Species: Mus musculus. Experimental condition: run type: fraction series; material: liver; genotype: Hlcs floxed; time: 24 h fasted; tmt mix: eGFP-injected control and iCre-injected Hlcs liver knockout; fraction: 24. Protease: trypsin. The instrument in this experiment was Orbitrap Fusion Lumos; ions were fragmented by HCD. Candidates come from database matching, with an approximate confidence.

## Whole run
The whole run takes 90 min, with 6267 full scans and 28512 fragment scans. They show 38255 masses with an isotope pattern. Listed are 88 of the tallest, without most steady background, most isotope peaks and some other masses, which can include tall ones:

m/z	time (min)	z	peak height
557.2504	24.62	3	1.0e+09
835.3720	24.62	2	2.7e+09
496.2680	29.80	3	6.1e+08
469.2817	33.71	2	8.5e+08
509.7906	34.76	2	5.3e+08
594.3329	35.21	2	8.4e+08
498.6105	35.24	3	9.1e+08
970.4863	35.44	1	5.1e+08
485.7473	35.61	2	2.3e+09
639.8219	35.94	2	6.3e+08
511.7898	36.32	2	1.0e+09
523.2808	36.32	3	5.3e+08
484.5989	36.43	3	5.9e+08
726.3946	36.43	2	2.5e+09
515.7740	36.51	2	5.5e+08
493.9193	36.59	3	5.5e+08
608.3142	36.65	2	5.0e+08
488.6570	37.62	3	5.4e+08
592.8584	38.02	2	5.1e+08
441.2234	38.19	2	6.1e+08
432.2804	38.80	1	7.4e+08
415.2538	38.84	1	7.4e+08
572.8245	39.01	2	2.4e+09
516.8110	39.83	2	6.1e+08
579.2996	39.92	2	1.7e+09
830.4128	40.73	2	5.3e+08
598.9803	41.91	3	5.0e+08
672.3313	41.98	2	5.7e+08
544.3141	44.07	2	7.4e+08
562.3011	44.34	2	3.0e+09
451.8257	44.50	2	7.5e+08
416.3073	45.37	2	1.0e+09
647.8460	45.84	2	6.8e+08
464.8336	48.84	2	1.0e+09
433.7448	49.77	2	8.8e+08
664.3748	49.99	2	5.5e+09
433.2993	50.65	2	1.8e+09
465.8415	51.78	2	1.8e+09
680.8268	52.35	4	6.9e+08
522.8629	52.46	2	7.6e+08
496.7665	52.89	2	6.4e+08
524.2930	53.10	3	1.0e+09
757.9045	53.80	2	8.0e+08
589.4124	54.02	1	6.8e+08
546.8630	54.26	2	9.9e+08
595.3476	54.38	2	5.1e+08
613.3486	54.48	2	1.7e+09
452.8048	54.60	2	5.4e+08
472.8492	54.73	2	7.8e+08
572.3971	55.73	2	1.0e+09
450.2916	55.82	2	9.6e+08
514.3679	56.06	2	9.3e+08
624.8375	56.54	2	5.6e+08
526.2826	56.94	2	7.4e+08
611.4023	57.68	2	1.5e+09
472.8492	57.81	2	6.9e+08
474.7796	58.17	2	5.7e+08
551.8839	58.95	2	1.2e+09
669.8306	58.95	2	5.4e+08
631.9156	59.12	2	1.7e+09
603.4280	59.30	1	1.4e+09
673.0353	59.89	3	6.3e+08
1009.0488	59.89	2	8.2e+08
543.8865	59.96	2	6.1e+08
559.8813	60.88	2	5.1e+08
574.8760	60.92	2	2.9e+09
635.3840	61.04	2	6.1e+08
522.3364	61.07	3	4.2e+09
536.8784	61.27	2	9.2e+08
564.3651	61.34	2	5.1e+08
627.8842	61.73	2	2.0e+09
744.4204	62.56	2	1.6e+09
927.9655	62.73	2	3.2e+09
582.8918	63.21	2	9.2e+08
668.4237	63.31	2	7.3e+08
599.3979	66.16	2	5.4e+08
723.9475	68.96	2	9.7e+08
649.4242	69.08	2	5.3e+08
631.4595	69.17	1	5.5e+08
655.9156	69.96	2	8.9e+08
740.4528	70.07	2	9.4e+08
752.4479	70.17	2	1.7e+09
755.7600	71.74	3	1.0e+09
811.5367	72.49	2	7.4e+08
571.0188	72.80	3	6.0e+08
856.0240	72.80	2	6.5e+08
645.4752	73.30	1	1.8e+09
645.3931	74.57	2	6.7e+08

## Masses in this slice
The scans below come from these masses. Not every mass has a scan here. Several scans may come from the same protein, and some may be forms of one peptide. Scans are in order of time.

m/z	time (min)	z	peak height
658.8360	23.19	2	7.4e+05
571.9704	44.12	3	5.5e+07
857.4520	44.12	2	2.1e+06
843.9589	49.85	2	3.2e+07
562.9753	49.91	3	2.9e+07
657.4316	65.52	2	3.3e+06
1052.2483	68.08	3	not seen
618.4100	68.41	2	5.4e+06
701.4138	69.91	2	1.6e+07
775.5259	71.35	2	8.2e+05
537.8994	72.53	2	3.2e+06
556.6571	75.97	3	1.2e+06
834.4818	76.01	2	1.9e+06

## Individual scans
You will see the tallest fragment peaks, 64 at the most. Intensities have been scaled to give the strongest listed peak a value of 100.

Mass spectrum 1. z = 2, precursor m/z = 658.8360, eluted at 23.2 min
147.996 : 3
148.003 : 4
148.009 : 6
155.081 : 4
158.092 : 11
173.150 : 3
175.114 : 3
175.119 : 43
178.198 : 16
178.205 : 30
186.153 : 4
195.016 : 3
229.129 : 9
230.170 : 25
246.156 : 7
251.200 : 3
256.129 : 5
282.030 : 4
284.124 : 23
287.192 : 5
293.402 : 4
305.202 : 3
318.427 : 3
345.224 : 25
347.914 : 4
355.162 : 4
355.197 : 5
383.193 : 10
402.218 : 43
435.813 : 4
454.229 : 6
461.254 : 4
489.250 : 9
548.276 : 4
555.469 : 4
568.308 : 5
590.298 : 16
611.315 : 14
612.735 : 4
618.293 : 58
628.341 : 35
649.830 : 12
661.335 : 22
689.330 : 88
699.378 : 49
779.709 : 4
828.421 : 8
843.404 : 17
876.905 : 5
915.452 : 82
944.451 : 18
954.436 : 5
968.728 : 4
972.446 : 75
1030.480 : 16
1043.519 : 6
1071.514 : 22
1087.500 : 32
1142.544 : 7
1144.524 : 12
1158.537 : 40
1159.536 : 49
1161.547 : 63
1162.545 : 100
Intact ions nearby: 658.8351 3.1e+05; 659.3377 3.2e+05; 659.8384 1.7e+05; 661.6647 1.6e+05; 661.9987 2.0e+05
Annotation: y1 at 175.119 | y2 at 246.156 | y3 at 345.224 | y6 at 628.341 | y7 at 699.378 | y8 at 828.421 | y9 at 915.452 | y10 at 1030.480 | b1 at 287.192 | b2 at 402.218 | b3 at 489.250 | b4 at 618.293 | b5 at 689.330 | b7 at 843.404 | b8 at 972.446 | b9 at 1071.514 | b10 at 1142.544 | y1-NH3 at 158.092 | y2-NH3 at 229.129 | y6-NH3 at 611.315 | b8-H2O at 954.436 | a3 at 461.254 | a4 at 590.298 | a5 at 661.335 | a8 at 944.451 | a9 at 1043.519 | precursor-H2O++ at 649.830 | internal-PG at 155.081 | internal-PGE at 284.124 | internal-EAPG at 355.162 | internal-PGEV at 383.193 | internal-PGEVA at 454.229 | intact tag at 230.170
Candidates, best first:
1) [TMT6plex]-GDSEAPGEVAR, probability 99%
From: E3 ubiquitin-protein ligase BRE1B (Rnf40, Q3U319)

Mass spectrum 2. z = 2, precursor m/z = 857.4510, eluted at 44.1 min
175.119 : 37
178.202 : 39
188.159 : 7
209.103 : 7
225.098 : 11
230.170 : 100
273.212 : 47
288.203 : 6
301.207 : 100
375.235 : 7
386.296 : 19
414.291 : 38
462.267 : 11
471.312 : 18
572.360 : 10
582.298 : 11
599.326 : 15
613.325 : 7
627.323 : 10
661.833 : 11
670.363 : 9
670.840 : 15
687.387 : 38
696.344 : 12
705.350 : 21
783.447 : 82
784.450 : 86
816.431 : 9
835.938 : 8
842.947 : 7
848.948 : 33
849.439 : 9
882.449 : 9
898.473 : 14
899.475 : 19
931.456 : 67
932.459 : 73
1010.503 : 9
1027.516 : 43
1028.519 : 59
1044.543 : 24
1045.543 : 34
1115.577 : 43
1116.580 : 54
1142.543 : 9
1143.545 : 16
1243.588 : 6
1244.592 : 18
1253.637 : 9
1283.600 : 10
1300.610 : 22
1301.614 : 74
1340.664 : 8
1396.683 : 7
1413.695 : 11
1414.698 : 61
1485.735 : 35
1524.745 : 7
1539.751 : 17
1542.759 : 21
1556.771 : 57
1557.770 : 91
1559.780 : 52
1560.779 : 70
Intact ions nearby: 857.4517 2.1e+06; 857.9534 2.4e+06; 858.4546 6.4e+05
Annotation: y1 at 175.119 | y2 at 288.203 | y3 at 375.235 | y4 at 462.267 | y5 at 599.326 | y6 at 670.363 | y7 at 783.447 | y8 at 898.473 | y9 at 1027.516 | y10 at 1142.543 | y11 at 1243.588 | y12 at 1300.610 | y13 at 1413.695 | b1 at 301.207 | b2 at 414.291 | b3 at 471.312 | b4 at 572.360 | b5 at 687.387 | b6 at 816.431 | b7 at 931.456 | b8 at 1044.543 | b9 at 1115.577 | y5-NH3 at 582.298 | a1 at 273.212 | a2 at 386.296 | intact tag at 230.170 | b7 isotope at 932.459 | b9 isotope at 1116.580
Candidates, best first:
1) [TMT6plex]-AIGTDEDLAHSSIR, probability 99%
From: Cysteine desulfurase (Nfs1, Q9Z1J3)

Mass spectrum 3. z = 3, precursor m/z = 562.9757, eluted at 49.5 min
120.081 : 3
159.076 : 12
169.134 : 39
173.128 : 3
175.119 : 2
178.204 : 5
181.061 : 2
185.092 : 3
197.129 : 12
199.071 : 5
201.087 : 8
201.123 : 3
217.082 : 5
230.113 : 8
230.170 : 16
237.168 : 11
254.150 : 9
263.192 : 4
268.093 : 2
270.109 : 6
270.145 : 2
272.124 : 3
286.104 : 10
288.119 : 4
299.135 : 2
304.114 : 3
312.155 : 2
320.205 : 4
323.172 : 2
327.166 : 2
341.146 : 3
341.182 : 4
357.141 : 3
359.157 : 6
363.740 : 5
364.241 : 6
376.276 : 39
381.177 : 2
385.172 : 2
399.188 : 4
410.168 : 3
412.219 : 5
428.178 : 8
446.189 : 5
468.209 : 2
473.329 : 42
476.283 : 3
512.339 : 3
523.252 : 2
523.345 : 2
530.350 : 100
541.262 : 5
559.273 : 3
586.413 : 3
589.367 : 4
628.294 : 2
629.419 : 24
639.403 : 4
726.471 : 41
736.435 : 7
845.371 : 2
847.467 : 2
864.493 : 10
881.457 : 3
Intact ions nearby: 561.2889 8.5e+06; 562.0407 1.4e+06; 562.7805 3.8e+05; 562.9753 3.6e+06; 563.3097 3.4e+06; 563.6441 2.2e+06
Annotation: y1 at 376.276 | y2 at 473.329 | y2++ at 237.168 | y3 at 530.350 | y4 at 629.419 | y5 at 726.471 | y5++ at 363.740 | b2 at 159.076 | b3 at 230.113 | b4 at 359.157 | b5 at 446.189 | b6 at 559.273 | y3-H2O at 512.339 | b4-H2O at 341.146 | b5-H2O at 428.178 | b6-H2O at 541.262 | b7-H2O at 628.294 | internal-VP-CO at 169.134 | internal-SI-CO at 173.128 | internal-VP at 197.129 | internal-ES-H2O at 199.071 | internal-AE at 201.087 | internal-SI at 201.123 | internal-ES at 217.082 | internal-PVG at 254.150 | internal-AES-H2O at 270.109 | internal-AAE at 272.124 | internal-SES-H2O at 286.104 | internal-AES at 288.119 | internal-SES at 304.114 | intact tag at 230.170
Candidates, best first:
1) SAAESISESVPVGPK[TMT6plex], probability 99%
From: Ubiquitin carboxyl-terminal hydrolase 5 (Usp5, P56399)

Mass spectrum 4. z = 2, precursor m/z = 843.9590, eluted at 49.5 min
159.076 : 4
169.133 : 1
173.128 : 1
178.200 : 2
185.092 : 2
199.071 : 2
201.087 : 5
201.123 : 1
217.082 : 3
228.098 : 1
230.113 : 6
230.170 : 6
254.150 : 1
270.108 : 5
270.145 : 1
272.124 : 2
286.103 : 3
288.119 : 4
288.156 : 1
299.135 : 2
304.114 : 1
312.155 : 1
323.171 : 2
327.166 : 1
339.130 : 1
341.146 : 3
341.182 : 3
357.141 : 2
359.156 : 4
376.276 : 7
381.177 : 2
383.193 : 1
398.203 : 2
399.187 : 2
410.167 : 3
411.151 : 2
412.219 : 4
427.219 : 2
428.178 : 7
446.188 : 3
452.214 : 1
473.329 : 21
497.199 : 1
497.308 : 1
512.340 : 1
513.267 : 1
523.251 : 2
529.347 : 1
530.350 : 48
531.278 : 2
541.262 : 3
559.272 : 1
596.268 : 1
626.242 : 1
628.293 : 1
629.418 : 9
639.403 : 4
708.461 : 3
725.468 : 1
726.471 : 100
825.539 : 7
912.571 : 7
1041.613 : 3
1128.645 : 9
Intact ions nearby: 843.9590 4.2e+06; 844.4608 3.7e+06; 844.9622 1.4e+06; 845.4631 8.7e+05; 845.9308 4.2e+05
The same neutral mass as scan 3, in a different charge state and at about the same time. The peaks in common include scan 3's b4, b5, b6, y1, y2, y3, y4 and y5.
Annotation: y1 at 376.276 | y2 at 473.329 | y3 at 530.350 | y4 at 629.418 | y5 at 726.471 | y6 at 825.539 | y7 at 912.571 | y8 at 1041.613 | y9 at 1128.645 | b2 at 159.076 | b3 at 230.113 | b4 at 359.156 | b5 at 446.188 | b6 at 559.272 | y3-H2O at 512.340 | b4-H2O at 341.146 | b5-H2O at 428.178 | b6-H2O at 541.262 | b7-H2O at 628.293 | a6 at 531.278 | internal-SI-CO at 173.128 | internal-ES-H2O at 199.071 | internal-AE at 201.087 | internal-SI at 201.123 | internal-ES at 217.082 | internal-PVG at 254.150 | internal-AES-H2O at 270.108 | internal-SIS-H2O at 270.145 | internal-AAE at 272.124 | internal-SES-H2O at 286.103 | internal-AES at 288.119 | internal-SIS at 288.156 | internal-SES at 304.114 | intact tag at 230.170
Candidates, best first:
1) SAAESISESVPVGPK[TMT6plex], probability 99%
From: Ubiquitin carboxyl-terminal hydrolase 5 (Usp5, P56399)

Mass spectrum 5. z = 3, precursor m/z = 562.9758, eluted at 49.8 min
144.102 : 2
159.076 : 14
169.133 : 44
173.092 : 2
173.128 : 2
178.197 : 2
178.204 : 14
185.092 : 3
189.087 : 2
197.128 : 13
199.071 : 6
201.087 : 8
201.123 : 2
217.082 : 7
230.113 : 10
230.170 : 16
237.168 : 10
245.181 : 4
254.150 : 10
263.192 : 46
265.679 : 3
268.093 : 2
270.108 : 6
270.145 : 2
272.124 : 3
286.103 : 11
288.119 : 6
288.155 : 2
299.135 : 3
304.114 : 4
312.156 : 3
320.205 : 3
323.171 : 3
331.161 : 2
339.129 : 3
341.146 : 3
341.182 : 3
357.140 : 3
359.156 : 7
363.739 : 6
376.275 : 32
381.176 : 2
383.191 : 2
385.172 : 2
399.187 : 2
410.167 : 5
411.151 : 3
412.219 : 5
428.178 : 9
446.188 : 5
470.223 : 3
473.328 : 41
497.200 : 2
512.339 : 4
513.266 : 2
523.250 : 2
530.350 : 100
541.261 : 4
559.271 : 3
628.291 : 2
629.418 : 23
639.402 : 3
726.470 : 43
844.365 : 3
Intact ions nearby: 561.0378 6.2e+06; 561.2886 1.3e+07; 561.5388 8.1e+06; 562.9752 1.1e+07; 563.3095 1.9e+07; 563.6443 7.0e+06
The same precursor as scan 3 and at about the same time. Shared peaks include scan 3's b6, y1, y2, y2++, y3, y4, y5 and y5++.
Annotation: y1 at 376.275 | y2 at 473.328 | y2++ at 237.168 | y3 at 530.350 | y3++ at 265.679 | y4 at 629.418 | y5 at 726.470 | y5++ at 363.739 | b2 at 159.076 | b3 at 230.113 | b4 at 359.156 | b5 at 446.188 | b6 at 559.271 | y3-H2O at 512.339 | b4-H2O at 341.146 | b5-H2O at 428.178 | b6-H2O at 541.261 | b7-H2O at 628.291 | b9-H2O at 844.365 | a4 at 331.161 | internal-VP-CO at 169.133 | internal-AE-CO at 173.092 | internal-SI-CO at 173.128 | internal-ES-CO at 189.087 | internal-VP at 197.128 | internal-ES-H2O at 199.071 | internal-AE at 201.087 | internal-SI at 201.123 | internal-ES at 217.082 | internal-PVG at 254.150 | internal-AES-H2O at 270.108 | internal-SIS-H2O at 270.145 | internal-AAE at 272.124 | internal-SES-H2O at 286.103 | internal-AES at 288.119 | internal-SIS at 288.155 | internal-SES at 304.114 | intact tag at 230.170
Candidates, best first:
1) SAAESISESVPVGPK[TMT6plex], probability 99%
From: Ubiquitin carboxyl-terminal hydrolase 5 (Usp5, P56399)

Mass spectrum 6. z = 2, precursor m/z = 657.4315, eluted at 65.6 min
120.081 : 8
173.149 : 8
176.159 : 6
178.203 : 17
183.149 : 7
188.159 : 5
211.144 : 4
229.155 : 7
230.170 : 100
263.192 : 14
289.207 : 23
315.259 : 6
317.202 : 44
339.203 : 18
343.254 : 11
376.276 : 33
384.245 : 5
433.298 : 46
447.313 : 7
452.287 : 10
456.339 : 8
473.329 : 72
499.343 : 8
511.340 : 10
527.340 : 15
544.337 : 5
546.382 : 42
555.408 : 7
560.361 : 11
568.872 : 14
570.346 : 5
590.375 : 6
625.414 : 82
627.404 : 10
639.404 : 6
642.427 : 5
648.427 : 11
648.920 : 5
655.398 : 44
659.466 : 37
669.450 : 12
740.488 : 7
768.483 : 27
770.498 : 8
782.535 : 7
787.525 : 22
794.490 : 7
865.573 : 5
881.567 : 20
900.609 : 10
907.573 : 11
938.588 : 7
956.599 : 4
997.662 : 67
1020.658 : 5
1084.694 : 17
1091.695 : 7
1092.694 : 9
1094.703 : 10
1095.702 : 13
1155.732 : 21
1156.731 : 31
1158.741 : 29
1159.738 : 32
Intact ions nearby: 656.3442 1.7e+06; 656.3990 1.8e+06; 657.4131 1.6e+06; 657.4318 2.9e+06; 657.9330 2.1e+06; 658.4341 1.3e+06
Annotation: y1 at 376.276 | y2 at 433.298 | y3 at 546.382 | y4 at 659.466 | y5 at 787.525 | y6 at 900.609 | y7 at 997.662 | b1 at 317.202 | b3 at 527.340 | b4 at 655.398 | b5 at 768.483 | b6 at 881.567 | b7 at 938.588 | y5-NH3 at 770.498 | a1 at 289.207 | a4 at 627.404 | a5 at 740.488 | precursor-H2O++ at 648.427 | precursor-NH3++ at 648.920 | internal-PL-CO at 183.149 | internal-PL at 211.144 | internal-PLQ at 339.203 | internal-PLQL at 452.287 | intact tag at 230.170
Candidates, best first:
1) [TMT6plex]-SPLQLLGK[TMT6plex], probability 99%
From: Inter-alpha-trypsin inhibitor heavy chain H3 (Itih3, Q61704)

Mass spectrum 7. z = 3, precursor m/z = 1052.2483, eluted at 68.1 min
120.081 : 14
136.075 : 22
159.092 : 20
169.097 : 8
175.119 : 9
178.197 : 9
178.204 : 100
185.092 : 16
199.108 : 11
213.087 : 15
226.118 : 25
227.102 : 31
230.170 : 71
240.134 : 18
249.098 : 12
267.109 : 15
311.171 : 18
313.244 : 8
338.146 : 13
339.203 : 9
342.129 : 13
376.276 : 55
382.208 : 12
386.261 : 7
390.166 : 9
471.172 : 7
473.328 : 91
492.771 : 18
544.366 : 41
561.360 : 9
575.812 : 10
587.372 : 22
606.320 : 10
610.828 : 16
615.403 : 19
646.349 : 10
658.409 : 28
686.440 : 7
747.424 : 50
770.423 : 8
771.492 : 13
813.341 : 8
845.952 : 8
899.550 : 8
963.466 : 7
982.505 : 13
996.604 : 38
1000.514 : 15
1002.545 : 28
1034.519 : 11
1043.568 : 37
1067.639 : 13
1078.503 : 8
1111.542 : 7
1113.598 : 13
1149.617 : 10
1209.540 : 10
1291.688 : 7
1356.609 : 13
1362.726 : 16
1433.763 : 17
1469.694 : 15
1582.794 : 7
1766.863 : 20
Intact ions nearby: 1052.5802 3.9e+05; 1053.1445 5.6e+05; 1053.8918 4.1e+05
Annotation: y1 at 376.276 | y3 at 544.366 | y4 at 615.403 | y5 at 686.440 | y8 at 899.550 | y9 at 996.604 | y10 at 1067.639 | b3 at 561.360 | b5 at 747.424 | b8 at 1002.545 | b9 at 1149.617 | b11 at 1291.688 | b12 at 1362.726 | b13 at 1433.763 | internal-AAP at 240.134 | internal-AAAP at 311.171 | internal-PAAAA at 382.208 | F immonium at 120.081 | intact tag at 230.170
Candidates, best first:
1) [TMT6plex]-AFLADPSAFAAAAPAAAATTAAPAAAAAPAK[TMT6plex], probability 90%
From: Large ribosomal subunit protein uL10 (Rplp0, P14869)

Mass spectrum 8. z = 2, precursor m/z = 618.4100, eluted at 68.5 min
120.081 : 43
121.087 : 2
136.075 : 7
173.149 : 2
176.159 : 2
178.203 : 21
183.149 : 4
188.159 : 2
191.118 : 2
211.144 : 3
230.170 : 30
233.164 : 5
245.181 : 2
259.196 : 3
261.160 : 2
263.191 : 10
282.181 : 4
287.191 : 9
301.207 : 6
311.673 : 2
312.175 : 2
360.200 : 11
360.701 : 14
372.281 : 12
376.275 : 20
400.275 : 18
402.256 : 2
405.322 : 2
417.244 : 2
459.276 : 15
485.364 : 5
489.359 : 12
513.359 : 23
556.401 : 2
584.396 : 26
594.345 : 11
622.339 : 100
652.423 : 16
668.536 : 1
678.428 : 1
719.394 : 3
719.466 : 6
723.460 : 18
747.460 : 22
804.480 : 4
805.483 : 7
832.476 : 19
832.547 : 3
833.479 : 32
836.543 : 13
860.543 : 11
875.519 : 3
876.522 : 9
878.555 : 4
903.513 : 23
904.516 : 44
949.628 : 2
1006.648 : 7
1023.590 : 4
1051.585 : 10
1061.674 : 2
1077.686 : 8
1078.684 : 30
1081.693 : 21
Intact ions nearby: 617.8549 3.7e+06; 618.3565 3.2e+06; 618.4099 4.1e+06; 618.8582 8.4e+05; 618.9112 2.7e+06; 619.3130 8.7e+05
Annotation: y1 at 376.275 | y2 at 489.359 | y3 at 652.423 | y4 at 723.460 | y5 at 836.543 | y6 at 949.628 | b1 at 287.191 | b2 at 400.275 | b3 at 513.359 | b4 at 584.396 | b5 at 747.460 | b6 at 860.543 | a1 at 259.196 | a2 at 372.281 | a3 at 485.364 | a4 at 556.401 | a5 at 719.466 | a6 at 832.547 | Y immonium at 136.075 | intact tag at 230.170
Candidates, best first:
1) [TMT6plex]-GLLAYLK[TMT6plex], probability 85%
2) [TMT6plex]-GLLAYIK[TMT6plex], probability 10%
The I/L forms fit the peaks equally well.
From: 1-acyl-sn-glycerol-3-phosphate acyltransferase gamma (Agpat3, Q9D517)

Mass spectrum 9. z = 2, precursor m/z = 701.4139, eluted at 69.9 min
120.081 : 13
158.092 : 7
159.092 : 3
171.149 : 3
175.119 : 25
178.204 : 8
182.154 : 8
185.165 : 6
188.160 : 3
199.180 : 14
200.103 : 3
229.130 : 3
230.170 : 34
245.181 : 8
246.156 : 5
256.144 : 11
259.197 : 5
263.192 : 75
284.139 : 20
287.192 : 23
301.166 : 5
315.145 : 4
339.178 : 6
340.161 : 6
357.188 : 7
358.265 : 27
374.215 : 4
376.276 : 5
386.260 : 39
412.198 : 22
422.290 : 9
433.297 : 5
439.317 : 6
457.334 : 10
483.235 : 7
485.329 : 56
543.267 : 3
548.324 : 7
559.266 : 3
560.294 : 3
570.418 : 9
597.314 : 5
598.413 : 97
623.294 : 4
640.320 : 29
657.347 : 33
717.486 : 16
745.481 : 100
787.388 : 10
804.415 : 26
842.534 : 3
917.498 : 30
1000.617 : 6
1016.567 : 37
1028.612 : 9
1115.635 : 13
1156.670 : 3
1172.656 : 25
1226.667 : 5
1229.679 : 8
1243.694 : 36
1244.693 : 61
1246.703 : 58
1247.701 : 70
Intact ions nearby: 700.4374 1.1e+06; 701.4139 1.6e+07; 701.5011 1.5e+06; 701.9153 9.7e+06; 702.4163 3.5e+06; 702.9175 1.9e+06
Annotation: y1 at 175.119 | y2 at 246.156 | y3 at 374.215 | y4 at 560.294 | y5 at 657.347 | y6 at 804.415 | y7 at 917.498 | y8 at 1016.567 | y9 at 1115.635 | b1 at 287.192 | b2 at 386.260 | b3 at 485.329 | b4 at 598.413 | b5 at 745.481 | b6 at 842.534 | b7 at 1028.612 | b8 at 1156.670 | y1-NH3 at 158.092 | y2-NH3 at 229.130 | y3-NH3 at 357.188 | y4-NH3 at 543.267 | y5-NH3 at 640.320 | y6-NH3 at 787.388 | a1 at 259.197 | a2 at 358.265 | a3 at 457.334 | a4 at 570.418 | a5 at 717.486 | a7 at 1000.617 | internal-QA at 200.103 | internal-PW-CO at 256.144 | internal-PW at 284.139 | internal-WQ at 315.145 | internal-PWQ at 412.198 | internal-PWQA at 483.235 | internal-FPWQ at 559.266 | F immonium at 120.081 | W immonium at 159.092 | intact tag at 230.170
Candidates, best first:
1) [TMT6plex]-GVVLFPWQAR, probability 99%
From: Polymerase delta-interacting protein 2 (Poldip2, Q91VA6)

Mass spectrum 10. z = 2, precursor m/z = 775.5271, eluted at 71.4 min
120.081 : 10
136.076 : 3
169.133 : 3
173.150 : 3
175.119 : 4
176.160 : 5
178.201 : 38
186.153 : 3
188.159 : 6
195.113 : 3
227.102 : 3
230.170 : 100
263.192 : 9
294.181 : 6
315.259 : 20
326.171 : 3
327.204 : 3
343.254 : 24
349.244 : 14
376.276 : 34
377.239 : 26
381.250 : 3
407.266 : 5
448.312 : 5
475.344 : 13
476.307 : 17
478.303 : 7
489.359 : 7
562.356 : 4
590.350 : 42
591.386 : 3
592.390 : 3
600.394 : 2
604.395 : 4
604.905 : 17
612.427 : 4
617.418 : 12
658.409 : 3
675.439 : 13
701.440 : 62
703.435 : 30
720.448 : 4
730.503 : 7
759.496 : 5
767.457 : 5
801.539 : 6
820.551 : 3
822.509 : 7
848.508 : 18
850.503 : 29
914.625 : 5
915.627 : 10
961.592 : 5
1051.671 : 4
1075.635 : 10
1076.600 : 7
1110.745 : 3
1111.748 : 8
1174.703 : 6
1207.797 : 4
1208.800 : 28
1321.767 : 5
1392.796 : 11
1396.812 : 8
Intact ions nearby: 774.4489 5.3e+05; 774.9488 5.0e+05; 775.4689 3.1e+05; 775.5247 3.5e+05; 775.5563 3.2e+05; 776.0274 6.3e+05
Annotation: y1 at 376.276 | y2 at 489.359 | y3 at 617.418 | y4 at 730.503 | y5 at 801.539 | y6 at 914.625 | y8 at 1110.745 | y9 at 1207.797 | b1 at 343.254 | b6 at 820.551 | y3-NH3 at 600.394 | b7-H2O at 915.627 | a1 at 315.259 | intact tag at 230.170
Candidates, best first:
1) [TMT6plex]-LPPVLAIQLK[TMT6plex], probability 99%
From: Ubiquitin carboxyl-terminal hydrolase 9X (Usp9x, P70398)
Probable co-eluting peptide: [TMT6plex]-FVNLFPEVK[TMT6plex] (2+, m/z 775.97): y2 at 475.344 | b2 at 476.307 | b3 at 590.350 | y4 at 701.440 | b4 at 703.435 | y5 at 848.508 | b5 at 850.503 | y6 at 961.592 | y7 at 1075.635 | b7 at 1076.600 | y8 at 1174.703

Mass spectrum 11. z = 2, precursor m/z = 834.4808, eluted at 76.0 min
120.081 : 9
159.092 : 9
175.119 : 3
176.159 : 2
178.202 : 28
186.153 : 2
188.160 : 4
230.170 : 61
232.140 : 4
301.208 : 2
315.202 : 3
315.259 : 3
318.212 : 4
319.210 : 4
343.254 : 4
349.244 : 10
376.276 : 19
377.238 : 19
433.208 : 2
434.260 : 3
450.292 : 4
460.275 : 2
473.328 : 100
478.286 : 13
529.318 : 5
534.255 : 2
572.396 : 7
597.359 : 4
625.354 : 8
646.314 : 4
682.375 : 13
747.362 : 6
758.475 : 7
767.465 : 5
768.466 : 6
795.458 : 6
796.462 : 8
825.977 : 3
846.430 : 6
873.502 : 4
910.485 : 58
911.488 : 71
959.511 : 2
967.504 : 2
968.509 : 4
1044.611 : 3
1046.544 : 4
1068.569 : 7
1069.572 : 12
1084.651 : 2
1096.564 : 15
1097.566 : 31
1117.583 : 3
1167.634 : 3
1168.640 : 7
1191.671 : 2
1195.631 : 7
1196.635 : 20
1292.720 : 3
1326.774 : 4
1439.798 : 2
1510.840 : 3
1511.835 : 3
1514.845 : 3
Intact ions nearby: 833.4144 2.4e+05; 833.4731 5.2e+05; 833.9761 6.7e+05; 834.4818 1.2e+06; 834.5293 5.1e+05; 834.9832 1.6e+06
Annotation: y1 at 376.276 | y2 at 473.328 | y3 at 572.396 | y4 at 758.475 | y5 at 873.502 | b1 at 377.238 | b2 at 478.286 | b3 at 625.354 | b4 at 682.375 | b5 at 795.458 | b6 at 910.485 | b7 at 1096.564 | b8 at 1195.631 | b2-H2O at 460.275 | a1 at 349.244 | a2 at 450.292 | a3 at 597.359 | a5 at 767.465 | a7 at 1068.569 | a8 at 1167.634 | internal-FGLD at 433.208 | F immonium at 120.081 | W immonium at 159.092 | intact tag at 230.170
Candidates, best first:
1) [TMT6plex]-FTFGLDWVPK[TMT6plex], probability 99%
From: Ubiquitin carboxyl-terminal hydrolase 5 (Usp5, P56399)

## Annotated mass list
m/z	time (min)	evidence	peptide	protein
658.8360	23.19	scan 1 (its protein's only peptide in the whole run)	[TMT6plex]-GDSEAPGEVAR	Rnf40 (rests on one peptide)
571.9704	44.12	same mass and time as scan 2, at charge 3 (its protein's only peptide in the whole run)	[TMT6plex]-AIGTDEDLAHSSIR	Nfs1 (rests on one peptide)
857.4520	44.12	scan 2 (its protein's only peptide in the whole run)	[TMT6plex]-AIGTDEDLAHSSIR	Nfs1 (rests on one peptide)
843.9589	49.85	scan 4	SAAESISESVPVGPK[TMT6plex]	Usp5
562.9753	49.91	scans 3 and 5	SAAESISESVPVGPK[TMT6plex]	Usp5
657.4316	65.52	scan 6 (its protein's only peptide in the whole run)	[TMT6plex]-SPLQLLGK[TMT6plex]	Itih3 (rests on one peptide)
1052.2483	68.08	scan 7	[TMT6plex]-AFLADPSAFAAAAPAAAATTAAPAAAAAPAK[TMT6plex]	Rplp0
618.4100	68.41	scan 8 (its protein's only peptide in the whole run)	[TMT6plex]-GLLAYLK[TMT6plex]	Agpat3 (rests on one peptide)
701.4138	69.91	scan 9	[TMT6plex]-GVVLFPWQAR	Poldip2
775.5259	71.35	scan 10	[TMT6plex]-LPPVLAIQLK[TMT6plex]	Usp9x
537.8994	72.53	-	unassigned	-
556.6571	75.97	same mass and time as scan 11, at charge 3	[TMT6plex]-FTFGLDWVPK[TMT6plex]	Usp5
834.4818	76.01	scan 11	[TMT6plex]-FTFGLDWVPK[TMT6plex]	Usp5

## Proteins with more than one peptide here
- Scans 3, 4, 5 and 11: 2 peptides of Ubiquitin carboxyl-terminal hydrolase 5 (Usp5, P56399). These scans cover residues 576-585 and 779-793 of its 858 residues.